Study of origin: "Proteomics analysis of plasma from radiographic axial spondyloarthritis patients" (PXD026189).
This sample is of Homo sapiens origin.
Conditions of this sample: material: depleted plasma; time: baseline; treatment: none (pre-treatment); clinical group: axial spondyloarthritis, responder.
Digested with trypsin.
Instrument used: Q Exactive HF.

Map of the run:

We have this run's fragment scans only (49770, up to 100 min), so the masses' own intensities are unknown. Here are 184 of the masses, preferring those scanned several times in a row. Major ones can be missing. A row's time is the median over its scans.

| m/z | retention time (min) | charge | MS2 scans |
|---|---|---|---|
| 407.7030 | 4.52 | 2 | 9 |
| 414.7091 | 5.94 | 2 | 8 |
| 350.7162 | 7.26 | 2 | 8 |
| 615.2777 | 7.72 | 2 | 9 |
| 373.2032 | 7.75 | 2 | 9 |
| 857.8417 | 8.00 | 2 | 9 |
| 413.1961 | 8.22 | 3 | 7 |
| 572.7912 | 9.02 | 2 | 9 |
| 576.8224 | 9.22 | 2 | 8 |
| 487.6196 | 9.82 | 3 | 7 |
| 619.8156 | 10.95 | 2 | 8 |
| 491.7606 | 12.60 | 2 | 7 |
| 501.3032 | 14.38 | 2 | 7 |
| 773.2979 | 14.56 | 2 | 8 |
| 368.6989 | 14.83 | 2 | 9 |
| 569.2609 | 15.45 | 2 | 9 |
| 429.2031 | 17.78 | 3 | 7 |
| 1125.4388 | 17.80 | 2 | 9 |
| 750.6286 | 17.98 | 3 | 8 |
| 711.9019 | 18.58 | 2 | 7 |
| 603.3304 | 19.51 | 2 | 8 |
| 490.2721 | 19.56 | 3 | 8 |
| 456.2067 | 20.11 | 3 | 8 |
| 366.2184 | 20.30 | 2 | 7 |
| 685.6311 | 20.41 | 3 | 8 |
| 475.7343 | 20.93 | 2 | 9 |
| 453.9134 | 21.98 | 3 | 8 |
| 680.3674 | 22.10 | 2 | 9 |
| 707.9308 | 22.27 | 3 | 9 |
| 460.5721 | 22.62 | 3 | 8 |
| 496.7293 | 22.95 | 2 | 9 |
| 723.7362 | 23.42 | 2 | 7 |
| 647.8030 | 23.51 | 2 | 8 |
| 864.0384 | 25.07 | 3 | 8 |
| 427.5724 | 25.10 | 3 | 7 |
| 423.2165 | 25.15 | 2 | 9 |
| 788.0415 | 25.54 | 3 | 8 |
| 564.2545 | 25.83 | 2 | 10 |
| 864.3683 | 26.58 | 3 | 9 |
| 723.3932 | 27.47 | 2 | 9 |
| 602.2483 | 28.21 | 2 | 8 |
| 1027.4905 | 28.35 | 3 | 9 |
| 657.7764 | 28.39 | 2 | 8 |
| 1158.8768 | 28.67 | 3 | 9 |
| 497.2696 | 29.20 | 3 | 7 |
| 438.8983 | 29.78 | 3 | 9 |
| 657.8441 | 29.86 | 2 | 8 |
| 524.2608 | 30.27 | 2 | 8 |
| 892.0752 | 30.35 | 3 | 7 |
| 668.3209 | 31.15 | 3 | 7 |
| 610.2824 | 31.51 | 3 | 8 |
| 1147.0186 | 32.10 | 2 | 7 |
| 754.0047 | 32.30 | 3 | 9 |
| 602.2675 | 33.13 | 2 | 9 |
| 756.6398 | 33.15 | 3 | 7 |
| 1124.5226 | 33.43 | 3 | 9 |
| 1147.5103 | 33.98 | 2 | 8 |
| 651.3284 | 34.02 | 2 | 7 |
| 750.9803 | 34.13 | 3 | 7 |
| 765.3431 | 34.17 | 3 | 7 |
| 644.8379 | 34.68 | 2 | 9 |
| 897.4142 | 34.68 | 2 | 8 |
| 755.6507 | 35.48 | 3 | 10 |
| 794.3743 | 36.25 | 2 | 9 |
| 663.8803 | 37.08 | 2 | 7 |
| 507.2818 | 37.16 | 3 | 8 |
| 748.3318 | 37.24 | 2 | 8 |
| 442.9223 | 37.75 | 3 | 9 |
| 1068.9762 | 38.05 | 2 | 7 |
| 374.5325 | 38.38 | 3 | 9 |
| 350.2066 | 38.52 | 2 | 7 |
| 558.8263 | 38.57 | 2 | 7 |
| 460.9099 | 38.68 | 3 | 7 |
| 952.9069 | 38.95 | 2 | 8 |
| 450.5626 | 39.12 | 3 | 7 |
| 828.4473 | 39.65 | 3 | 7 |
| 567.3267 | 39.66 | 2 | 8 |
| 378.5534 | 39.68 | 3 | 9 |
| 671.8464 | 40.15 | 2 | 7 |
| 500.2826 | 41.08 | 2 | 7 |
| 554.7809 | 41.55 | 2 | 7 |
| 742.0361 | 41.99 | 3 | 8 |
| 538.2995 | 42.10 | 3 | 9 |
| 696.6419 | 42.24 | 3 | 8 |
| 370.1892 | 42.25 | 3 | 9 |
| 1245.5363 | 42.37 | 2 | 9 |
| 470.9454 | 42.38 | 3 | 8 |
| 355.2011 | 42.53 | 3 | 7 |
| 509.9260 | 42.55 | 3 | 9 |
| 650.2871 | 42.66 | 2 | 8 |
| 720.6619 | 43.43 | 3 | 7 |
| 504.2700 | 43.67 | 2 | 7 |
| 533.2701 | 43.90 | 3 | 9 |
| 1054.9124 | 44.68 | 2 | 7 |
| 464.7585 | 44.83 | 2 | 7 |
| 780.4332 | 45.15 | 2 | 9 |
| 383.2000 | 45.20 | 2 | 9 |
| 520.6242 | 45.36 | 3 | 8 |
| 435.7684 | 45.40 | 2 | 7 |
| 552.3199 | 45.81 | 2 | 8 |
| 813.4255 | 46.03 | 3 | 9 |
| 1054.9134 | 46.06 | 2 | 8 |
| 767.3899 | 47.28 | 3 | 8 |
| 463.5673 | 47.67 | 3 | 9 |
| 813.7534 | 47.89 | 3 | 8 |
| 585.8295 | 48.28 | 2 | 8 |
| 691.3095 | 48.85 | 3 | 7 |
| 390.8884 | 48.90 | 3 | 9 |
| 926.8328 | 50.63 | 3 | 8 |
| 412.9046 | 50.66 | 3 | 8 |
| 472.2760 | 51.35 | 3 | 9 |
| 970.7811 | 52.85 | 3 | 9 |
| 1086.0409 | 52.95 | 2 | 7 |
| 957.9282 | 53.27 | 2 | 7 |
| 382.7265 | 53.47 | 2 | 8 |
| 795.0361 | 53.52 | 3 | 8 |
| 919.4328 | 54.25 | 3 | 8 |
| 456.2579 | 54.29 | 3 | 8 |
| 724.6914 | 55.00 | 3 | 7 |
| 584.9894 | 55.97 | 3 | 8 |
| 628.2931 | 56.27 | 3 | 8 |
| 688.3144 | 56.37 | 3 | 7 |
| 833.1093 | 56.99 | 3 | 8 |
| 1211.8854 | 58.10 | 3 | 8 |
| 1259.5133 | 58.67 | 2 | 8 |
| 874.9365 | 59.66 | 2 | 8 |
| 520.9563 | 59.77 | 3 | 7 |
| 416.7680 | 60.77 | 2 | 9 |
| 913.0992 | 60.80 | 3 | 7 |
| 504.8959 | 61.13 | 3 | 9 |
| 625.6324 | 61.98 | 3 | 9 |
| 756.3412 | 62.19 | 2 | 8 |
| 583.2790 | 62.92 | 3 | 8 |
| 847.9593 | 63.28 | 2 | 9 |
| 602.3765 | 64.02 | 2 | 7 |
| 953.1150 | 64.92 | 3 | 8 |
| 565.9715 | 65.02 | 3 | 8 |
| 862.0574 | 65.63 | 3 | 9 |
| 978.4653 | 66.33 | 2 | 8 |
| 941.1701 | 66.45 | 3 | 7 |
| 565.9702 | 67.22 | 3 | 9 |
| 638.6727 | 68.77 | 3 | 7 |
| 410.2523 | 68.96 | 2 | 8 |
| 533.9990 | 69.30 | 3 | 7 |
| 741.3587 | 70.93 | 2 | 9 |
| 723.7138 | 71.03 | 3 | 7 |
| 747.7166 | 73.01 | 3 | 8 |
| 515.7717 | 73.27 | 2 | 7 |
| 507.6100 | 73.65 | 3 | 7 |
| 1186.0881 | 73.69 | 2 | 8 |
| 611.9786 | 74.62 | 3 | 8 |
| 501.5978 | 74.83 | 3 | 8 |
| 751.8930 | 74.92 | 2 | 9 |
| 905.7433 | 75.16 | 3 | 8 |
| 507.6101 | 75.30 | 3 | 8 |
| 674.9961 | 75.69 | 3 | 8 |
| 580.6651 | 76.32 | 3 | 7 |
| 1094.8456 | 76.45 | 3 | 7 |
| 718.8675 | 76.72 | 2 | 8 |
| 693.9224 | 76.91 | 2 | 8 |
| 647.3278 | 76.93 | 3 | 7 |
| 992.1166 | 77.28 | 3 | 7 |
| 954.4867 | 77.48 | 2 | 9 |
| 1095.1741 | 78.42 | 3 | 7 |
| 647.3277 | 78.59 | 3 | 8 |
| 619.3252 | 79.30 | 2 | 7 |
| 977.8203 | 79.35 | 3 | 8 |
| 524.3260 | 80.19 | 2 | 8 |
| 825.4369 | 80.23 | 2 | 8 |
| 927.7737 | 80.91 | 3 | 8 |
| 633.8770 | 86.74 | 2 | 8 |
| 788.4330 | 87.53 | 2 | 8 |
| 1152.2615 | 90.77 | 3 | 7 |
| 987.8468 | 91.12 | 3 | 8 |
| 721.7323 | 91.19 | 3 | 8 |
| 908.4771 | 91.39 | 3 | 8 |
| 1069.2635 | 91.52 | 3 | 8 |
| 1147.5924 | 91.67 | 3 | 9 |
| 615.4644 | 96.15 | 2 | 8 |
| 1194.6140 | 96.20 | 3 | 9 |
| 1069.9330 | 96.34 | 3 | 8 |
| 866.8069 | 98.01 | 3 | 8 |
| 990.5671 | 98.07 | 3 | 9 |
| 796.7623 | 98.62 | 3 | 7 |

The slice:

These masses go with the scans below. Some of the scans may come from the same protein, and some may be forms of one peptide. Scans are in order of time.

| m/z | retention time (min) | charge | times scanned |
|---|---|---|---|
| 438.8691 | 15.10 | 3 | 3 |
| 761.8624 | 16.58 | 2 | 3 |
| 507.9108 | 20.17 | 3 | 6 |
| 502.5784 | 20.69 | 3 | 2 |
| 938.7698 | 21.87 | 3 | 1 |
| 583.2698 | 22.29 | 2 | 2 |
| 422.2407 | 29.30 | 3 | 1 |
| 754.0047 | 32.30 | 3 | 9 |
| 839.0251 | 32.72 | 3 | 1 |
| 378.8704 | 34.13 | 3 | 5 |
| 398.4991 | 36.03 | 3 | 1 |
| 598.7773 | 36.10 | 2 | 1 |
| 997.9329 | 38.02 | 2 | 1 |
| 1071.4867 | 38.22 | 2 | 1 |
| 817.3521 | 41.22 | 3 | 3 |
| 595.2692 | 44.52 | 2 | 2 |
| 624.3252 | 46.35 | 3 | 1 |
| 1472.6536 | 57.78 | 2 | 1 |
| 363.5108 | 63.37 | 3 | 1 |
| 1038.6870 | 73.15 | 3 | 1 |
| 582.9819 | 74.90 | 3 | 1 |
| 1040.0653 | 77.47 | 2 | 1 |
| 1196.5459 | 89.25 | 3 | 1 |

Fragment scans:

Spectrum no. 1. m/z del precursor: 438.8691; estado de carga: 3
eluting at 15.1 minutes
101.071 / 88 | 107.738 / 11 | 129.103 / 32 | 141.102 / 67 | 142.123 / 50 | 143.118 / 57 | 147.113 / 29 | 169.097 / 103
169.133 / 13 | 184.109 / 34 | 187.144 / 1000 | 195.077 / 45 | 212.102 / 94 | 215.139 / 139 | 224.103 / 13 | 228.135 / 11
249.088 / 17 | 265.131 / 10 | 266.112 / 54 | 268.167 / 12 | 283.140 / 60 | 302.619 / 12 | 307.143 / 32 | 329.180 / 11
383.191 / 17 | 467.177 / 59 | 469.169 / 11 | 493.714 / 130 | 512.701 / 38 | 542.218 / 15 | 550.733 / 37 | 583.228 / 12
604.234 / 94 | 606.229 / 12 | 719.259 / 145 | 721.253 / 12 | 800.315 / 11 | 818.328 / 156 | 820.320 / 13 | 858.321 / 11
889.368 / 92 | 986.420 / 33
Assignment: TINPAVDHC(cam)C(cam)K
Certainty: 99%
Source protein: Afamin (AFM, P43652)
Marked peaks: 129.103 is y1-H2O, 141.102 is internal PA-CO, 147.113 is y1, 169.097 is internal PA, 184.109 is internal NP-CO, 187.144 is a2, 212.102 is internal NP, 215.139 is b2, 228.135 is internal IN, 268.167 is internal PAV, 283.140 is internal NPA, 302.619 is y4 2+, 307.143 is y2, 329.180 is b3, 383.191 is internal PAVD, 467.177 is y3, 493.714 is y8 2+, 542.218 is y9-NH3 2+, 550.733 is y9 2+, 604.234 is y4, 719.259 is y5, 800.315 is y6-H2O, 818.328 is y6, 889.368 is y7, 986.420 is y8

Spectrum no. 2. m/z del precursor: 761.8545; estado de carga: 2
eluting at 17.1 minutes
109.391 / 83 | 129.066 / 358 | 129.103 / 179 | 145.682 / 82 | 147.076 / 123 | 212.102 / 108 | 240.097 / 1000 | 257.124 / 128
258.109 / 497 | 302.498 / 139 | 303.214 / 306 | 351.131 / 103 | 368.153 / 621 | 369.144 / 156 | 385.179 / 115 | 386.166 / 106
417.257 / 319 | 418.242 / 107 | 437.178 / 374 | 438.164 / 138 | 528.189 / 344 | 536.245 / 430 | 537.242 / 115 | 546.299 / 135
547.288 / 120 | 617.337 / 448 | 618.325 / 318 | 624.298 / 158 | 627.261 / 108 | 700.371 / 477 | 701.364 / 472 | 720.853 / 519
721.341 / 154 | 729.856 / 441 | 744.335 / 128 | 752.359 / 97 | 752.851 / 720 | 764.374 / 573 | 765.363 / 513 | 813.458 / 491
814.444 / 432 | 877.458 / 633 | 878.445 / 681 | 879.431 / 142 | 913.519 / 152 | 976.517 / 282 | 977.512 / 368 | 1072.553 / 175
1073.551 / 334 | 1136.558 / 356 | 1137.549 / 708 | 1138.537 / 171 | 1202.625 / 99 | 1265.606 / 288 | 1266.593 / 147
Assignment: EQQC(cam)VIM(ox)AEN(deam)RK
Certainty: 90%
Source protein: Plasminogen (PLG, P00747) (or a close relative)
Marked peaks: 129.103 is y1-H2O, 240.097 is b2-H2O, 257.124 is internal QQ, 258.109 is b2, 303.214 is y2, 368.153 is b3-H2O, 369.144 is b3-NH3, 386.166 is b3, 418.242 is y3, 528.189 is b4-H2O, 547.288 is y4, 618.325 is y5, 624.298 is y10-H2O 2+, 627.261 is b5-H2O, 701.364 is y6-CH4SO, 729.856 is prec-CH4SO 2+, 752.851 is prec-H2O 2+, 765.363 is y6, 814.444 is y7-CH4SO, 878.445 is y7, 913.519 is y8-CH4SO, 977.512 is y8, 1073.551 is y9-CH4SO, 1137.549 is y9, 1265.606 is y10

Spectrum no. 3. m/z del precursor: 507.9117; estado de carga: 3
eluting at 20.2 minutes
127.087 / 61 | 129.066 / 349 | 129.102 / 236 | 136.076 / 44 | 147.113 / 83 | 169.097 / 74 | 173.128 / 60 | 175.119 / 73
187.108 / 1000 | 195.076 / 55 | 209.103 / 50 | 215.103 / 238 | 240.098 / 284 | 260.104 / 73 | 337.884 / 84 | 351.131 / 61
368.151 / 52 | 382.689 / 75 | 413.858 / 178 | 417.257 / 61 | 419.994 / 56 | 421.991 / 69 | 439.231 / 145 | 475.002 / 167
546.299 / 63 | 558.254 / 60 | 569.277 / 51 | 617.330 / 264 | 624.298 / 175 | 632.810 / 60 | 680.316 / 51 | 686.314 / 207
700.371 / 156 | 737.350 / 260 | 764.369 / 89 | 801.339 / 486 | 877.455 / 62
Compared with scan 2, this peptide measures about 0.98 Da lighter. Moved by the same mass: that scan's y3 to 417.257, y4 to 546.299, y5 to 617.330, y6 to 764.369, y7 to 877.455.
Assignment: EQQC(cam)VIM(ox)AENRK
Certainty: 99%
Source protein: Plasminogen (PLG, P00747) (or a close relative)
Marked peaks: 129.102 is y1-H2O, 147.113 is y1, 240.098 is b2-H2O, 382.689 is y6 2+, 417.257 is y3, 439.231 is y7 2+, 546.299 is y4, 617.330 is y5, 624.298 is y10-NH3 2+, 632.810 is y10 2+, 700.371 is y6-CH4SO, 764.369 is y6, 877.455 is y7

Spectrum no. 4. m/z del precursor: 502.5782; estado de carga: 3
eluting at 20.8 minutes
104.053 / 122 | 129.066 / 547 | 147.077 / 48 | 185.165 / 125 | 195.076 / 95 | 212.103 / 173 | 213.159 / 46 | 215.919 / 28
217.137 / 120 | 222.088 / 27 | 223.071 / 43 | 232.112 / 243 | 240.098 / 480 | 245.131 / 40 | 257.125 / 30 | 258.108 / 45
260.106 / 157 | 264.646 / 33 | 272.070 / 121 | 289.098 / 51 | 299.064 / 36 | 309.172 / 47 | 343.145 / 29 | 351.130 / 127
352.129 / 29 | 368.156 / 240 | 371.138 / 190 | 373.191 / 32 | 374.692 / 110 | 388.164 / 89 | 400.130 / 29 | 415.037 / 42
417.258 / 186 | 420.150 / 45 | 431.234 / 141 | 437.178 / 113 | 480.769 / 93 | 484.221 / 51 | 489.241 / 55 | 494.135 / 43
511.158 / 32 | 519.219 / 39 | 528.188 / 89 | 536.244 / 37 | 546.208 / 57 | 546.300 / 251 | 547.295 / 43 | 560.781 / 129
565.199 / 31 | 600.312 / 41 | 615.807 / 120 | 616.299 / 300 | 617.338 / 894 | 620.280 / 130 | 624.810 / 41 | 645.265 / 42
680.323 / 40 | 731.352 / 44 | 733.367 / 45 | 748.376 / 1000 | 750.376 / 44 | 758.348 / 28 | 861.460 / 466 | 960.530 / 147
Relative to scan 3, the neutral mass is about 16.00 Da lighter. The peaks in common include scan 3's y3, y4 and y5. Moved by the same mass, divided by the ion's charge: that scan's y6 to 748.376, y6 2+ to 374.692, y7 to 861.460, y7 2+ to 431.234, y10 2+ to 624.810.
Assignment: EQQC(cam)VIMAENRK
Certainty: 99%
Source protein: Plasminogen (PLG, P00747) (or a close relative)
Marked peaks: 104.053 is immonium M, 185.165 is internal VI-CO, 213.159 is internal VI, 217.137 is internal IM-CO, 232.112 is internal C(cam)V-CO, 240.098 is b2-H2O, 245.131 is internal IM, 257.125 is internal QQ, 258.108 is b2, 260.106 is internal C(cam)V, 264.646 is y4-H2O 2+, 289.098 is internal QC(cam), 309.172 is y5 2+, 368.156 is b3-H2O, 373.191 is internal C(cam)VI, 374.692 is y6 2+, 388.164 is internal QC(cam)V, 417.258 is y3, 431.234 is y7 2+, 480.769 is y8 2+, 528.188 is b4-H2O, 546.300 is y4, 560.781 is y9 2+, 600.312 is y5-NH3, 615.807 is y10-H2O 2+, 616.299 is y10-NH3 2+, 617.338 is y5, 624.810 is y10 2+, 645.265 is b5, 731.352 is y6-NH3, 748.376 is y6, 758.348 is b6, 861.460 is y7, 960.530 is y8

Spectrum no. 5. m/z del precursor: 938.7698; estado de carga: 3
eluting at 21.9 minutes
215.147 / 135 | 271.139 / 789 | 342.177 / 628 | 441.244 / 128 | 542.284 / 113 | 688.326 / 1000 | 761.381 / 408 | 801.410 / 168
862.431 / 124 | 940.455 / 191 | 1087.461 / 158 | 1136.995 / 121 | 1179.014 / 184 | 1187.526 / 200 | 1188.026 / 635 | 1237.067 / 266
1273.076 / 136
Assignment: GNVAVTVSGHTC(cam)QHW(diox)SAQTPHTHNR
Certainty: 35%
Source protein: Plasminogen (PLG, P00747), if the peptide is right
Marked peaks: 271.139 is b3, 342.177 is b4, 441.244 is b5, 542.284 is b6, 761.381 is y6, 862.431 is y7, 1087.461 is y18 2+, 1136.995 is y19 2+, 1179.014 is y20-NH3 2+, 1187.526 is y20 2+, 1237.067 is y21 2+

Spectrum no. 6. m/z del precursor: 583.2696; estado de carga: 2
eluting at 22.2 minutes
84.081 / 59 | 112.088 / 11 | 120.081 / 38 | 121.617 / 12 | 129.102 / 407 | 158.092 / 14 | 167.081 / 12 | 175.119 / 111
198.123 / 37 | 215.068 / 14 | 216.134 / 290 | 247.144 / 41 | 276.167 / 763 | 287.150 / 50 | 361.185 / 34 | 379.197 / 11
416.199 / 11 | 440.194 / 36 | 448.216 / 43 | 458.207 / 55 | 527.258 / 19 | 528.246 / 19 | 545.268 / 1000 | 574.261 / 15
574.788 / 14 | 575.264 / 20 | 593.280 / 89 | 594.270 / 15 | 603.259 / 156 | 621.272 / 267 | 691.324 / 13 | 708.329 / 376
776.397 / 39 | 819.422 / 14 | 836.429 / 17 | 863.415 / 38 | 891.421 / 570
Assignment: (pyro)-QMSKYPSGER
Certainty: 99%
Source protein: Complement factor H (CFH, P08603) (or a close relative)
Marked peaks: 84.081 is immonium K-NH3, 112.088 is immonium R-NH3, 158.092 is y1-NH3, 175.119 is y1, 198.123 is internal SK-H2O, 216.134 is internal SK, 361.185 is y3, 379.197 is internal SKY, 440.194 is b4-H2O, 448.216 is y4, 458.207 is b4, 527.258 is y5-H2O, 528.246 is y5-NH3, 545.268 is y5, 574.261 is prec-H2O 2+, 593.280 is a5, 603.259 is b5-H2O, 621.272 is b5, 708.329 is y6, 836.429 is y7

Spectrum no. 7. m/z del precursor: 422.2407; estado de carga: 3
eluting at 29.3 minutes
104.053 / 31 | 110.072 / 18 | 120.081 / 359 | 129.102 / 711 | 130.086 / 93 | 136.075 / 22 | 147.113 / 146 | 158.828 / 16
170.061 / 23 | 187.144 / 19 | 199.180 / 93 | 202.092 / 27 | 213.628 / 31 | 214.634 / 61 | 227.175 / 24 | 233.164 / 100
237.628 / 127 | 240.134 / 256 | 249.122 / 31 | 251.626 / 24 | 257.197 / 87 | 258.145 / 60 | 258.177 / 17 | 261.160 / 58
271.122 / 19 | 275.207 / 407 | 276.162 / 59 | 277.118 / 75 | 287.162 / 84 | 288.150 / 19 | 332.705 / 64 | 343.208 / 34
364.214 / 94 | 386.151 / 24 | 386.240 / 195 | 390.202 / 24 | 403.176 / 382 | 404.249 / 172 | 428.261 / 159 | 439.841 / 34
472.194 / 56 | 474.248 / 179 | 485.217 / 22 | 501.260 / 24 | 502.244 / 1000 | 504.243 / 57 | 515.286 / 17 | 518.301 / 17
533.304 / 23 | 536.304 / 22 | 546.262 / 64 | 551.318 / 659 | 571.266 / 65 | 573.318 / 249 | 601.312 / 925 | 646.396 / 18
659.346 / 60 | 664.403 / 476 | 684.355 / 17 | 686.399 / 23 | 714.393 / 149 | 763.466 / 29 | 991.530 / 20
Assignment: MRDVVLFEKK
Certainty: 99%
Source protein: Plasminogen (PLG, P00747)
Marked peaks: 104.053 is immonium M, 120.081 is immonium F, 129.102 is y1-H2O, 130.086 is y1-NH3, 147.113 is y1, 202.092 is b3 2+, 233.164 is internal LF-CO, 240.134 is internal EK-H2O, 249.122 is internal FE-CO, 251.626 is b4 2+, 257.197 is y2-H2O, 258.145 is internal EK, 261.160 is internal LF, 271.122 is b2-NH3, 275.207 is y2, 276.162 is y4 2+, 277.118 is internal FE, 288.150 is b2, 332.705 is y5 2+, 386.151 is b3-NH3, 386.240 is y3-H2O, 390.202 is internal LFE, 403.176 is b3, 404.249 is y3, 474.248 is a4, 485.217 is b4-NH3, 502.244 is b4, 533.304 is y4-H2O, 551.318 is y4, 573.318 is a5, 601.312 is b5, 646.396 is y5-H2O, 664.403 is y5, 686.399 is a6, 714.393 is b6, 763.466 is y6

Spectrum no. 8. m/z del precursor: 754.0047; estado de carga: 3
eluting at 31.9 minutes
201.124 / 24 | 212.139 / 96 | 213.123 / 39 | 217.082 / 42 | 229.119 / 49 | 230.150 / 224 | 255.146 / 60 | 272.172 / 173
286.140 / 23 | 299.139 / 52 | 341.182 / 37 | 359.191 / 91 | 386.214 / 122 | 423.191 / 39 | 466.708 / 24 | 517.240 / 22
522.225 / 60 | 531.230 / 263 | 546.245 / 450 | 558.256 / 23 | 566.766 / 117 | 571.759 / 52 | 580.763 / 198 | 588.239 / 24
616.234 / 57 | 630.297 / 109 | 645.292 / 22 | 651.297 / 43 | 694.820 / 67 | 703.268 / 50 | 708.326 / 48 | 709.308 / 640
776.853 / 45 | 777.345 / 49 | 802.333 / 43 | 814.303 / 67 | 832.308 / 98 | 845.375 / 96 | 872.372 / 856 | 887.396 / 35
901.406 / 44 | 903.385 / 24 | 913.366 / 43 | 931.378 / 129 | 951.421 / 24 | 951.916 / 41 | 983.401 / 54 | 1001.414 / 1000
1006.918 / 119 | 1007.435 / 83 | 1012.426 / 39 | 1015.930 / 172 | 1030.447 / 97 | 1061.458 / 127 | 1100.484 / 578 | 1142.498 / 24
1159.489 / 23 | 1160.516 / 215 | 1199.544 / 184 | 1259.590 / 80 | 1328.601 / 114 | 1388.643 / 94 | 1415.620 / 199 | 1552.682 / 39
Assignment: TKEEYGHSEVVEYYC(cam)NPR
Certainty: 99%
Source protein: Complement factor H (CFH, P08603)
Marked peaks: 201.124 is internal EV-CO, 212.139 is b2-H2O, 213.123 is b2-NH3, 217.082 is internal SE, 229.119 is internal EV, 230.150 is b2, 255.146 is y2-NH3, 272.172 is y2, 341.182 is b3-H2O, 359.191 is b3, 386.214 is y3, 423.191 is b7 2+, 466.708 is b8 2+, 522.225 is b9-H2O 2+, 531.230 is b9 2+, 546.245 is y4, 571.759 is b10-H2O 2+, 580.763 is b10 2+, 630.297 is b11 2+, 651.297 is b5, 694.820 is b12 2+, 708.326 is b6, 709.308 is y5, 776.853 is y12 2+, 845.375 is b7, 872.372 is y6, 983.401 is y7-H2O, 1001.414 is y7, 1006.918 is y16-H2O 2+, 1015.930 is y16 2+, 1061.458 is b9, 1100.484 is y8, 1142.498 is b10-H2O, 1160.516 is b10, 1199.544 is y9, 1259.590 is b11, 1328.601 is y10, 1388.643 is b12, 1415.620 is y11, 1552.682 is y12

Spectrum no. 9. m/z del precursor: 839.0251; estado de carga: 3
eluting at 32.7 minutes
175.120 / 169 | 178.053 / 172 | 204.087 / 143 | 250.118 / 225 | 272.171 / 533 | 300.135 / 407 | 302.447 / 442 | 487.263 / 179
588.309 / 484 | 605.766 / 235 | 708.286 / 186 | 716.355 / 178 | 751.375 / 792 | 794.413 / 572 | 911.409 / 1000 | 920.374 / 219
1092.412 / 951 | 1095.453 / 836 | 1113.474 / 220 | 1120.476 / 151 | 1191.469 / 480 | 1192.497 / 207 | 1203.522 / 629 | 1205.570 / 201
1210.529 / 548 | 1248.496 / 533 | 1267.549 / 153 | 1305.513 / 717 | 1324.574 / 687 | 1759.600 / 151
Assignment: NYC(cam)RNPDGDVGGPW(ox)C(cam)YTTNPR
Certainty: 75%
Source protein: Plasminogen (PLG, P00747), if the peptide is right
Marked peaks: 175.120 is y1, 250.118 is a2, 272.171 is y2, 300.135 is internal PW(ox), 487.263 is y4, 588.309 is y5, 605.766 is y9 2+, 708.286 is b5, 751.375 is y6, 911.409 is y7, 920.374 is b7, 1092.412 is b9, 1095.453 is y8-H2O, 1113.474 is y8, 1191.469 is b10, 1192.497 is y9-H2O, 1210.529 is y9, 1248.496 is b11, 1267.549 is y10, 1305.513 is b12, 1324.574 is y11

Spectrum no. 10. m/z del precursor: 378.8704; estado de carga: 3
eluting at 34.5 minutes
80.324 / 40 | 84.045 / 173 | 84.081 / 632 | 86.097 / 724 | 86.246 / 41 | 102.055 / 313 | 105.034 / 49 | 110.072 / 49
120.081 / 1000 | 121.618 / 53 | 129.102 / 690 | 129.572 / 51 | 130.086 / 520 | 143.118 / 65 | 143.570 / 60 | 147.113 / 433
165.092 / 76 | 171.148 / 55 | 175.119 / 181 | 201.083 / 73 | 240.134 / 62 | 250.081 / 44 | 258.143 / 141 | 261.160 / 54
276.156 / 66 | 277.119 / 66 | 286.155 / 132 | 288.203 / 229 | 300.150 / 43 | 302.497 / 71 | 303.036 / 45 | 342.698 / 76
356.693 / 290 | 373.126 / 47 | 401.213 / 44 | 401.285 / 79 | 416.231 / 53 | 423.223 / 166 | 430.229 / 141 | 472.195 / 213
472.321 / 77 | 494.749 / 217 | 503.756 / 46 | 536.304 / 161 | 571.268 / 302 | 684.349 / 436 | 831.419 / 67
Assignment: M(ox)RD(-h2o)VVLFEK
Certainty: 85%
Source protein: Plasminogen (PLG, P00747) (or a close relative)
Marked peaks: 84.045 is immonium E-H2O, 84.081 is immonium K-NH3, 86.097 is immonium L/I, 102.055 is immonium E, 120.081 is immonium F, 129.102 is y1-H2O, 130.086 is y1-NH3, 143.570 is b2-H2O 2+, 147.113 is y1, 201.083 is b3 2+, 258.143 is y2-H2O, 261.160 is internal LF, 276.156 is y2, 277.119 is internal FE, 300.150 is b5 2+, 356.693 is b6 2+, 416.231 is y7 2+, 423.223 is y3, 430.229 is b7 2+, 494.749 is b8 2+, 536.304 is y4

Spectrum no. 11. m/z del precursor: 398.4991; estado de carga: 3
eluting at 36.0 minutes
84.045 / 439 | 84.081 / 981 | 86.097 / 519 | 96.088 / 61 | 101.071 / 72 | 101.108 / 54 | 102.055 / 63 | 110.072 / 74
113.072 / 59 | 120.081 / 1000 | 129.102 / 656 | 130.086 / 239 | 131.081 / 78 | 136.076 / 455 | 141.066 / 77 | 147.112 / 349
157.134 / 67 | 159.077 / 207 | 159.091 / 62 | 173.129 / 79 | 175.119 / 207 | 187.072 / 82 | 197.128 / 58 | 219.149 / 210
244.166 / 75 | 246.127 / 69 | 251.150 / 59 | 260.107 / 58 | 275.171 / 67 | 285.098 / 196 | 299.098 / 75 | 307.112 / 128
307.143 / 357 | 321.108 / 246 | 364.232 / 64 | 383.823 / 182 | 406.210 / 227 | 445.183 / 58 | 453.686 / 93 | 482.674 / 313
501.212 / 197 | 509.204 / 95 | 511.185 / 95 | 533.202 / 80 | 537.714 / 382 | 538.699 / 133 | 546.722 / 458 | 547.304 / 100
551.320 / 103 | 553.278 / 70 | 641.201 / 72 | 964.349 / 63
Assignment: TGESVEFVC(cam)K plus a calcium ion in place of two protons (+37.947 Da), site not determined
Certainty: 90%
Source protein: Complement factor H (CFH, P08603)
Marked peaks: 84.045 is immonium E-H2O, 84.081 is immonium K-NH3, 101.108 is immonium K, 102.055 is immonium E, 120.081 is immonium F, 129.102 is y1-H2O, 130.086 is y1-NH3, 131.081 is a2, 141.066 is b2-H2O, 147.112 is y1, 159.077 is b2, 307.143 is y2, 406.210 is y3, 453.686 is y7 2+, 509.204 is y8-H2O 2+, 537.714 is y9-H2O 2+, 546.722 is y9 2+, 553.278 is y4, 641.201 is b6

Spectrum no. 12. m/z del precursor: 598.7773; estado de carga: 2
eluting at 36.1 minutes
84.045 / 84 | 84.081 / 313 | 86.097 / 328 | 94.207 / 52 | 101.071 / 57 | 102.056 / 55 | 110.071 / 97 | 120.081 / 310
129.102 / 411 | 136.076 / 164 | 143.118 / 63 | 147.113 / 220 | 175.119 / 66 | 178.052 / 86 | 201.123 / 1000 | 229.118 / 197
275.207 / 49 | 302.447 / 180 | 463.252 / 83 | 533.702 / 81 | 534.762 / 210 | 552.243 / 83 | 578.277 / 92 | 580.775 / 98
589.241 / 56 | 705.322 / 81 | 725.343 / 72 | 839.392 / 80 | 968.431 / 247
Assignment: DIENFN(deam)STQK
Certainty: 90%
Also possible: DIENFNSTQ(deam)K - 10%
Source protein: Afamin (AFM, P43652)
Marked peaks under the best match: 84.045 is immonium E-H2O, 84.081 is immonium K-NH3, 86.097 is immonium L/I, 101.071 is immonium Q, 102.056 is immonium E, 120.081 is immonium F, 129.102 is y1-H2O, 147.113 is y1, 201.123 is a2, 229.118 is b2, 463.252 is y4, 578.277 is y5, 725.343 is y6, 839.392 is y7, 968.431 is y8

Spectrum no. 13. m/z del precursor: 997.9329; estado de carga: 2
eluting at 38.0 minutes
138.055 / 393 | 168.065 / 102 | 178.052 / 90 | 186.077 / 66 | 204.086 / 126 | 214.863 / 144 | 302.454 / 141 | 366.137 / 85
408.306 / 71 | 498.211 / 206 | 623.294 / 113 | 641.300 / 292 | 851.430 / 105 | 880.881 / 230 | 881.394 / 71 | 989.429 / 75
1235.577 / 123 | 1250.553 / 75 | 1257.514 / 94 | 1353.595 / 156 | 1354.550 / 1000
Assignment: FSPATHPSEGLEEN(deam)YC(cam)R
Certainty: 85%
Source protein: Plasminogen (PLG, P00747)
Marked peaks: 498.211 is y3, 623.294 is b6-H2O, 641.300 is b6, 880.881 is y15 2+, 1235.577 is b12-H2O, 1257.514 is y10, 1354.550 is y11

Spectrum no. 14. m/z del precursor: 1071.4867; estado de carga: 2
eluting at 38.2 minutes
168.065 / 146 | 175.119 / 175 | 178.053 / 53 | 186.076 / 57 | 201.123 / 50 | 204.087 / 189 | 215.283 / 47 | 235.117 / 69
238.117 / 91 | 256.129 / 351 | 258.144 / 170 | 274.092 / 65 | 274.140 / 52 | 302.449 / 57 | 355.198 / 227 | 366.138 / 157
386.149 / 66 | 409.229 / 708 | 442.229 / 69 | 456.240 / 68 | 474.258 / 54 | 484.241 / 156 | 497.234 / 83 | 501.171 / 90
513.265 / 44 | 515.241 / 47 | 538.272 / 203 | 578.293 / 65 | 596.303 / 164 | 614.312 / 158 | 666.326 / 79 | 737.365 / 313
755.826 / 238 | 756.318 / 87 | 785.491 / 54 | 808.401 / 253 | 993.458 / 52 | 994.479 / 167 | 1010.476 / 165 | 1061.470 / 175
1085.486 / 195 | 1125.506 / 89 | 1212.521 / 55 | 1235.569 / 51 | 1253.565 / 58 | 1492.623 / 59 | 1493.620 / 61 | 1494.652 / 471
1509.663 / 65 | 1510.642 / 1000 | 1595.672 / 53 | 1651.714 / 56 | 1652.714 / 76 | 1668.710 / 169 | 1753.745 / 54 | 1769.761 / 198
Assignment: ATTVTGTPC(cam)QDW(ox)AAQEPHR
Certainty: 75%
Source protein: Plasminogen (PLG, P00747), if the peptide is right
Marked peaks: 175.119 is y1, 201.123 is internal TV, 235.117 is internal PH, 256.129 is b3-H2O, 258.144 is internal VTG, 274.140 is b3, 355.198 is b4-H2O, 386.149 is internal PC(cam)Q, 409.229 is y3, 456.240 is b5-H2O, 474.258 is b5, 501.171 is internal PC(cam)QD, 513.265 is b6-H2O, 538.272 is y4, 614.312 is b7-H2O, 666.326 is y5, 737.365 is y6, 755.826 is y12 2+, 808.401 is y7, 993.458 is y8-NH3, 1010.476 is y8, 1125.506 is y9, 1235.569 is y10-H2O, 1253.565 is y10, 1492.623 is y12-H2O, 1493.620 is y12-NH3, 1510.642 is y12, 1668.710 is y14, 1769.761 is y15

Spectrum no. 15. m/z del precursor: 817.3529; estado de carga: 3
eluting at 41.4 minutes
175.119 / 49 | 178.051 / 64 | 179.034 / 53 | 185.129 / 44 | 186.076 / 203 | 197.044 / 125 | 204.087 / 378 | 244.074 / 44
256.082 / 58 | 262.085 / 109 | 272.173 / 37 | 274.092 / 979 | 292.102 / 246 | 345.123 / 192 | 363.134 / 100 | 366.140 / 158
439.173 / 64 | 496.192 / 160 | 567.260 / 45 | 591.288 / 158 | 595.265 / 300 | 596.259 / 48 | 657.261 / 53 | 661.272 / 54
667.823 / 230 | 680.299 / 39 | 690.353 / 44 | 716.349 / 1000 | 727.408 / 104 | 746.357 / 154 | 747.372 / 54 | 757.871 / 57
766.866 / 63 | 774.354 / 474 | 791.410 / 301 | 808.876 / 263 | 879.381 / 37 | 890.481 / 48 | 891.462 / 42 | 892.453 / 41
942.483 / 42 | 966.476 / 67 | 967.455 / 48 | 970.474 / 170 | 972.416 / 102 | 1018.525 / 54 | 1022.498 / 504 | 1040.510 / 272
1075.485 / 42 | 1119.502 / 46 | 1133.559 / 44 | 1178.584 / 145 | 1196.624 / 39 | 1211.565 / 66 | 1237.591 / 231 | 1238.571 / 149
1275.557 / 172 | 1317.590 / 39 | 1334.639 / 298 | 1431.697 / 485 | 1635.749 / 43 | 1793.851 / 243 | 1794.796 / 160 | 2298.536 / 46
Assignment: not identified

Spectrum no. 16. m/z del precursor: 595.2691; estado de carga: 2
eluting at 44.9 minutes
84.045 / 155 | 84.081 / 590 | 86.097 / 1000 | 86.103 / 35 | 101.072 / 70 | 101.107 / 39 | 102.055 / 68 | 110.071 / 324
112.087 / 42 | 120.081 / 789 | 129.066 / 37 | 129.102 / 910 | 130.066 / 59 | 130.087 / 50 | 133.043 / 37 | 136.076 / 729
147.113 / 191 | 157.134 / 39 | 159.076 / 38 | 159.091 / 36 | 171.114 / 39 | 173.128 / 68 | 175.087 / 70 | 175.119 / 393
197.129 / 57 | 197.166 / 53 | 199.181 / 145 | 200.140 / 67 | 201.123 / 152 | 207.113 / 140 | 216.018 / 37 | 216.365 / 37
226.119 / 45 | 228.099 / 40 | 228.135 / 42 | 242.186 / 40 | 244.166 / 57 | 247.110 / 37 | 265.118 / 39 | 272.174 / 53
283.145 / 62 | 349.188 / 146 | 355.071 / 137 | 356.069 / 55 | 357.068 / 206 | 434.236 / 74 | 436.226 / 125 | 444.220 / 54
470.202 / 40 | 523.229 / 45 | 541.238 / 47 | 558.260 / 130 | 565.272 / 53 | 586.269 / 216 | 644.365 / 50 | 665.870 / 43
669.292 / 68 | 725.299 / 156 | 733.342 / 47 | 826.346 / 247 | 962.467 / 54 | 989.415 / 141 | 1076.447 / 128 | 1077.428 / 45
Assignment: LSYTC(cam)EGGFR
Certainty: 99%
Source protein: Complement factor H (CFH, P08603)
Marked peaks: 84.045 is immonium E-H2O, 86.097 is immonium L/I, 102.055 is immonium E, 112.087 is immonium R-NH3, 120.081 is immonium F, 133.043 is immonium C(cam), 136.076 is immonium Y, 173.128 is a2, 175.119 is y1, 201.123 is b2, 247.110 is internal YT-H2O, 265.118 is internal YT, 283.145 is y5 2+, 436.226 is y4, 565.272 is y5, 586.269 is prec-H2O 2+, 725.299 is y6, 826.346 is y7, 989.415 is y8, 1076.447 is y9

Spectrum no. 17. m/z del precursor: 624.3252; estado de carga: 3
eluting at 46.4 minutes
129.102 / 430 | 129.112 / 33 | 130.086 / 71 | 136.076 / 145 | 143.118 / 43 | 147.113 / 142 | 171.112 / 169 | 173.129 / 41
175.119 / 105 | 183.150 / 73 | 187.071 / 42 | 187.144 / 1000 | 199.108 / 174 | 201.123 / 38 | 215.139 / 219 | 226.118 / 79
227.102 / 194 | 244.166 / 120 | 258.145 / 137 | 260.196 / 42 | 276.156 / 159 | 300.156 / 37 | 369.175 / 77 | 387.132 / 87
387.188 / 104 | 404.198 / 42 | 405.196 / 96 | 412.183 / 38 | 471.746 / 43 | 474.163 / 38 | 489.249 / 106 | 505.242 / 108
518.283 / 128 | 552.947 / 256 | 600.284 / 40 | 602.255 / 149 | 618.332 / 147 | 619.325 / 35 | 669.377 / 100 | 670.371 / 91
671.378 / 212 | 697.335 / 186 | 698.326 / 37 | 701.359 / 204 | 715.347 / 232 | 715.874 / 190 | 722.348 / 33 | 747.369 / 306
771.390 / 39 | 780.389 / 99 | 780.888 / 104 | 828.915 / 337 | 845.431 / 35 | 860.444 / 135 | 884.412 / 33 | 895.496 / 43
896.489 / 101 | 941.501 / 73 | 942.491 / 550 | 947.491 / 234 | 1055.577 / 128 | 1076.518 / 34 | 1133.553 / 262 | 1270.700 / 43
Assignment: TLPEC(cam)SKLPNNVLQ(deam)EK
Certainty: 99%
Source protein: Afamin (AFM, P43652)
Marked peaks: 129.102 is y1-H2O, 130.086 is y1-NH3, 147.113 is y1, 187.144 is a2, 199.108 is internal PE-CO, 215.139 is b2, 227.102 is internal PE, 258.145 is y2-H2O, 276.156 is y2, 387.132 is internal PEC(cam), 387.188 is y3-H2O, 405.196 is y3, 471.746 is y8 2+, 474.163 is internal PEC(cam)S, 489.249 is internal C(cam)SKL, 518.283 is y4, 552.947 is y14 3+, 715.347 is internal PEC(cam)SKL, 715.874 is y12 2+, 771.390 is y13-H2O 2+, 780.389 is y13 2+, 780.888 is y13 2+ isotope, 828.915 is y14 2+, 845.431 is y7, 942.491 is y8, 1055.577 is y9, 1270.700 is y11

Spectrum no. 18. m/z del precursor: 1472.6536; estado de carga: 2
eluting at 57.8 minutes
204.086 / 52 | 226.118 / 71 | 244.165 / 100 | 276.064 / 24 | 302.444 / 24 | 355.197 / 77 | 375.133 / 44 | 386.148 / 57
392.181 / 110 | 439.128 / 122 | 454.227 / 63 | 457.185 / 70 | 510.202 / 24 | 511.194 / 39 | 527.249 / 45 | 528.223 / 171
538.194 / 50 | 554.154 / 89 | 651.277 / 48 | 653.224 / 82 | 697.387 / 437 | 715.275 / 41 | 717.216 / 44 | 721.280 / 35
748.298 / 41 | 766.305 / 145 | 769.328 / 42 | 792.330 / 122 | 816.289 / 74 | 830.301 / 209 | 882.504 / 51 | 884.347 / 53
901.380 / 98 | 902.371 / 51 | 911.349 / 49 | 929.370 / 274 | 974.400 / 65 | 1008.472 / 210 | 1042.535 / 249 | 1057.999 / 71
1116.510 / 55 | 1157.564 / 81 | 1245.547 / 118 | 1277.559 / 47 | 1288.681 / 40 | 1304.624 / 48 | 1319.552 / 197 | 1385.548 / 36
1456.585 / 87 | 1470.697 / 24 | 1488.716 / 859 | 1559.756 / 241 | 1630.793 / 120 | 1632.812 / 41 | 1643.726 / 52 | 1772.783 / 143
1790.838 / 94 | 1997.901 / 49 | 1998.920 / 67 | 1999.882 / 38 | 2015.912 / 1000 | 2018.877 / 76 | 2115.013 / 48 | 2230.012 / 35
Assignment: LYDYC(cam)DVPQC(cam)AAPSFDC(cam)GKPQVEPK
Certainty: 99%
Source protein: Plasminogen (PLG, P00747)
Marked peaks: 226.118 is internal PQ, 244.165 is y2, 276.064 is internal C(cam)D, 355.197 is y3-H2O, 375.133 is internal C(cam)DV, 386.148 is internal PQC(cam), 392.181 is b3, 439.128 is internal DYC(cam), 454.227 is internal PQVE, 457.185 is internal PQC(cam)A, 528.223 is internal PQC(cam)AA, 538.194 is internal YC(cam)DV, 554.154 is internal DYC(cam)D, 697.387 is y6, 715.275 is b5, 830.301 is b6, 882.504 is y8, 901.380 is a7, 929.370 is b7, 1008.472 is y18 2+, 1042.535 is y9, 1057.999 is y19 2+, 1157.564 is y10, 1304.624 is y11, 1385.548 is b11, 1456.585 is b12, 1470.697 is y13-H2O, 1488.716 is y13, 1559.756 is y14, 1630.793 is y15, 1998.920 is y18-NH3, 2115.013 is y19, 2230.012 is y20

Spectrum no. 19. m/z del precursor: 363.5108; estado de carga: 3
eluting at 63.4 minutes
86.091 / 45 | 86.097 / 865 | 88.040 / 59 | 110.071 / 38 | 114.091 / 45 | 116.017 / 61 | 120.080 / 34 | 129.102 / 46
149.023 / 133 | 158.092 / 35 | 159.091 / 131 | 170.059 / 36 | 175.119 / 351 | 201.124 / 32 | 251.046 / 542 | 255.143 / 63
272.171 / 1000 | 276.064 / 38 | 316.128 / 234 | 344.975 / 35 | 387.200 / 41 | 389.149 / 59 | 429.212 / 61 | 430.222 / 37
Assignment: WELC(cam)DIPR
Certainty: 95%
Source protein: Plasminogen (PLG, P00747)
Marked peaks: 86.097 is immonium L/I, 88.040 is immonium D, 158.092 is y1-NH3, 159.091 is immonium W, 175.119 is y1, 255.143 is y2-NH3, 272.171 is y2, 276.064 is internal C(cam)D, 316.128 is b2, 387.200 is y6 2+, 389.149 is internal LC(cam)D, 429.212 is b3

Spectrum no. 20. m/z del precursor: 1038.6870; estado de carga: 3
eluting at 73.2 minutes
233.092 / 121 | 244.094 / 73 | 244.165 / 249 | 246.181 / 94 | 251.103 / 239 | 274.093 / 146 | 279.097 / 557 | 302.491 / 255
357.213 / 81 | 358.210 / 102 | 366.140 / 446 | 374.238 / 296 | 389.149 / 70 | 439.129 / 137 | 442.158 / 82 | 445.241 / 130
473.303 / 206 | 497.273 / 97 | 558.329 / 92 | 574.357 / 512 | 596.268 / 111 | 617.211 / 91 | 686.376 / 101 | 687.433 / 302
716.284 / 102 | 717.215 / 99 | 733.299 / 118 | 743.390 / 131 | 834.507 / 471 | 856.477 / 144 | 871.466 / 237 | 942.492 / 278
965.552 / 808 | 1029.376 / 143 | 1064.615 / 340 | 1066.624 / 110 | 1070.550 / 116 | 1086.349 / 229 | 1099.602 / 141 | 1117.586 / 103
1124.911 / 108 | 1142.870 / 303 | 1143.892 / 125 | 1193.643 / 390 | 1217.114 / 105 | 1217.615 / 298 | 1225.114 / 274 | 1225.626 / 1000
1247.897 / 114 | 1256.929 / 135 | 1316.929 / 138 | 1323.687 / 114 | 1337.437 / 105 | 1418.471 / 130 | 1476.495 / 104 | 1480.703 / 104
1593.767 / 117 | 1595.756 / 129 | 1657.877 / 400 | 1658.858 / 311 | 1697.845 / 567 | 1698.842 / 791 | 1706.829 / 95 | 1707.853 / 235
Assignment: YDYC(cam)DILEC(cam)EEEC(cam)MHC(cam)SGENYDGK + a calcium ion in place of two protons (+37.947 Da) (site open)
Certainty: 40%
Source protein: Plasminogen (PLG, P00747), if the peptide is right
Marked peaks: 251.103 is a2, 279.097 is b2, 442.158 is b3, 596.268 is y5, 717.215 is b5, 1029.376 is y9, 1086.349 is y17 2+, 1142.870 is y18 2+, 1256.929 is y20 2+, 1316.929 is b20 2+, 1418.471 is y22 2+

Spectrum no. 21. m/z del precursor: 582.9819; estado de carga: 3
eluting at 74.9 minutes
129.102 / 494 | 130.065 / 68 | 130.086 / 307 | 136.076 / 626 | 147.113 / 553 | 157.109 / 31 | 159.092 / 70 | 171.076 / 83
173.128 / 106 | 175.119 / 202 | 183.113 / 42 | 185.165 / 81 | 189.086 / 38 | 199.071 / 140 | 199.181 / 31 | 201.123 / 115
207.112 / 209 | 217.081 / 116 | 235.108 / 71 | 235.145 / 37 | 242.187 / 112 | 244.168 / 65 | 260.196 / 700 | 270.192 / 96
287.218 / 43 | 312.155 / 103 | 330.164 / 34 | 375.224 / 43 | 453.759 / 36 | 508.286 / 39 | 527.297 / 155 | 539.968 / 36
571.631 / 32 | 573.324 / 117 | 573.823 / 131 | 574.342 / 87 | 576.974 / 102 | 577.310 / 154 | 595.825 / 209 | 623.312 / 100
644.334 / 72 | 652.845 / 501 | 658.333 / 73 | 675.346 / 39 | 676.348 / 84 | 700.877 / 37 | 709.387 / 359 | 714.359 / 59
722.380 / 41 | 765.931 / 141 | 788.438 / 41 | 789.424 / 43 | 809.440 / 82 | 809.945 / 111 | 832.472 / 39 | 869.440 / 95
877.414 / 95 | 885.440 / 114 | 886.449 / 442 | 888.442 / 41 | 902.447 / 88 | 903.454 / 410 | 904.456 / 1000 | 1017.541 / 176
Assignment: ESLLNHFLYEVARR
Certainty: 99%
Source protein: Afamin (AFM, P43652)
Marked peaks: 136.076 is immonium Y, 157.109 is y1-H2O, 175.119 is y1, 189.086 is a2, 199.071 is b2-H2O, 217.081 is b2, 312.155 is b3-H2O, 330.164 is b3, 453.759 is y7 2+, 527.297 is y8 2+, 539.968 is y13 3+, 576.974 is prec-H2O 3+, 577.310 is prec-NH3 3+, 595.825 is y9 2+, 644.334 is y10-NH3 2+, 652.845 is y10 2+, 676.348 is b6-H2O, 700.877 is y11-NH3 2+, 709.387 is y11 2+, 765.931 is y12 2+, 809.440 is y13 2+, 809.945 is y13 2+ isotope

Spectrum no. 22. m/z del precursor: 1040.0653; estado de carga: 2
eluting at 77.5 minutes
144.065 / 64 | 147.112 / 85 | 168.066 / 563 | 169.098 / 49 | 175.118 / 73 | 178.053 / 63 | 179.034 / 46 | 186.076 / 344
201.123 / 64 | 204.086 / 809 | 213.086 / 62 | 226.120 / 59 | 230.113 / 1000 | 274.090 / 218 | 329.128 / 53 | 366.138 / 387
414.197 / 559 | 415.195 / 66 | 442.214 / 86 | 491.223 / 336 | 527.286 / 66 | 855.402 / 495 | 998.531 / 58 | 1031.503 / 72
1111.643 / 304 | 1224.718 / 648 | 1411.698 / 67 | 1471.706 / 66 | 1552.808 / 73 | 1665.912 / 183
Assignment: LSSPAVITDKVIPAC(cam)LPSPN
Certainty: 90%
Source protein: Plasminogen (PLG, P00747)
Marked peaks: 169.098 is internal PA, 201.123 is b2, 213.086 is y2-NH3, 230.113 is y2, 329.128 is internal PAC(cam), 414.197 is y4, 442.214 is internal IPAC(cam), 527.286 is y5, 855.402 is y8, 1111.643 is b11, 1224.718 is b12, 1665.912 is b16

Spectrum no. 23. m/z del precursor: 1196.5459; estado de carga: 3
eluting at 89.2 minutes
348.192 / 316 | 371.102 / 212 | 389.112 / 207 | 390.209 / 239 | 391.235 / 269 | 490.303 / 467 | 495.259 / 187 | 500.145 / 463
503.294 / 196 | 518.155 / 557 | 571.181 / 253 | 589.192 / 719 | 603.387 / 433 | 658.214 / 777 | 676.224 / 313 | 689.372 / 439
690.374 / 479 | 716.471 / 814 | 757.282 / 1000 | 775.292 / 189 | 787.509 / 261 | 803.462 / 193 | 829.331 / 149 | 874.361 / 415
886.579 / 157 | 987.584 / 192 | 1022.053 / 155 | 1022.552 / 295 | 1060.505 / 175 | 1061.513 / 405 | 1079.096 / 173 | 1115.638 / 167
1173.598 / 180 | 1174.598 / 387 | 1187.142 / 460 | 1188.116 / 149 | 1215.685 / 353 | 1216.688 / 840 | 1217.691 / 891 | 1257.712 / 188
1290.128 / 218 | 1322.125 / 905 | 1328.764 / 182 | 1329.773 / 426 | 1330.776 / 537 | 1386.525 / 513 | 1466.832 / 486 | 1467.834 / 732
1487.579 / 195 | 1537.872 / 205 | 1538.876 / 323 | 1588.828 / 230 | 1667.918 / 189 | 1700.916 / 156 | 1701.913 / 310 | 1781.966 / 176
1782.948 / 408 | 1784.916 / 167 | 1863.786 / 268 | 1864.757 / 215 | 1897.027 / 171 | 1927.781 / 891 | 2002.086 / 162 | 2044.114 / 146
Assignment: C(pyrocam)SGTEASVVAPPPVVLLPDVETPSEEDC(cam)M(ox)FGNGK
Certainty: 35%
Source protein: Plasminogen (PLG, P00747), if the peptide is right
Marked peaks: 371.102 is b4-H2O, 389.112 is b4, 391.235 is internal PPPV, 490.303 is internal PPPVV, 500.145 is b5-H2O, 518.155 is b5, 571.181 is b6-H2O, 589.192 is b6, 603.387 is internal PPPVVL, 658.214 is b7-H2O, 676.224 is b7, 757.282 is b8-H2O, 775.292 is b8, 829.331 is y7, 874.361 is b9, 1290.128 is y24-CH4SO 2+, 1322.125 is y24 2+, 1386.525 is y12, 1487.579 is y13, 1927.781 is y17

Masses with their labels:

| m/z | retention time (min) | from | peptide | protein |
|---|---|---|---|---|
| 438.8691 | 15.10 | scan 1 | TINPAVDHC(cam)C(cam)K | AFM |
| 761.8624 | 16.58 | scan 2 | EQQC(cam)VIM(ox)AEN(deam)RK | PLG (or a close relative) |
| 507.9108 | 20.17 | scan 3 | EQQC(cam)VIM(ox)AENRK | PLG (or a close relative) |
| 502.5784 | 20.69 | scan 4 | EQQC(cam)VIMAENRK | PLG (or a close relative) |
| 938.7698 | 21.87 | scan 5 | GNVAVTVSGHTC(cam)QHW(diox)SAQTPHTHNR (only a guess) | PLG, if the peptide is right |
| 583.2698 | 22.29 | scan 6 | (pyro)-QMSKYPSGER | CFH (or a close relative) |
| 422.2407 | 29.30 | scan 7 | MRDVVLFEKK | PLG |
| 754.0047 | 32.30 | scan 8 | TKEEYGHSEVVEYYC(cam)NPR | CFH |
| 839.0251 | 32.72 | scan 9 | NYC(cam)RNPDGDVGGPW(ox)C(cam)YTTNPR (uncertain) | PLG, if the peptide is right |
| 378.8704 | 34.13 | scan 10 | M(ox)RD(-h2o)VVLFEK | PLG (or a close relative) |
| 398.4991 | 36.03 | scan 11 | TGESVEFVC(cam)K with a calcium ion in place of two protons (+37.947 Da) (unlocalised) | CFH |
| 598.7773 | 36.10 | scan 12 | DIENFN(deam)STQK (site uncertain) | AFM |
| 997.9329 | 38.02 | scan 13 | FSPATHPSEGLEEN(deam)YC(cam)R | PLG |
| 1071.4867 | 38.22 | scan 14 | ATTVTGTPC(cam)QDW(ox)AAQEPHR (uncertain) | PLG, if the peptide is right |
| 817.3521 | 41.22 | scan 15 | unknown | - |
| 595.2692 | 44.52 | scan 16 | LSYTC(cam)EGGFR | CFH |
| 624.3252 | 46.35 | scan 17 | TLPEC(cam)SKLPNNVLQ(deam)EK | AFM |
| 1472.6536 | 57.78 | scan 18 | LYDYC(cam)DVPQC(cam)AAPSFDC(cam)GKPQVEPK | PLG |
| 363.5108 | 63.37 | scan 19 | WELC(cam)DIPR | PLG |
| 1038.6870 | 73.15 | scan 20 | YDYC(cam)DILEC(cam)EEEC(cam)MHC(cam)SGENYDGK with a calcium ion in place of two protons (+37.947 Da) (unlocalised) (only a guess) | PLG, if the peptide is right |
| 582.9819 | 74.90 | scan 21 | ESLLNHFLYEVARR | AFM |
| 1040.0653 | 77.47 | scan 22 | LSSPAVITDKVIPAC(cam)LPSPN | PLG |
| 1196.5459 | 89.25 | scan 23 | C(pyrocam)SGTEASVVAPPPVVLLPDVETPSEEDC(cam)M(ox)FGNGK (only a guess) | PLG, if the peptide is right |

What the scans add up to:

- Scans 1, 12, 17 and 21: 4 peptides of Afamin (AFM, P43652). These scans cover residues 28-37, 82-97, 156-169 and 490-500 of its 599 residues.
- Scans 2, 3, 4, 7, 10, 13, 18, 19 and 22: 7 peptides of Plasminogen (PLG, P00747). These scans cover residues 70-81, 88-97, 137-153, 254-261, 551-575 and 671-690 of its 810 residues. 2 of the peptides could also come from a close relative. Scans 5, 9, 14, 20 and 23 may belong here too.
- Scans 6, 8, 11 and 16: 4 peptides of Complement factor H (CFH, P08603). These scans cover residues 645-662, 897-906, 1063-1072 and 1193-1202 of its 1231 residues. 1 of the peptides could also come from a close relative.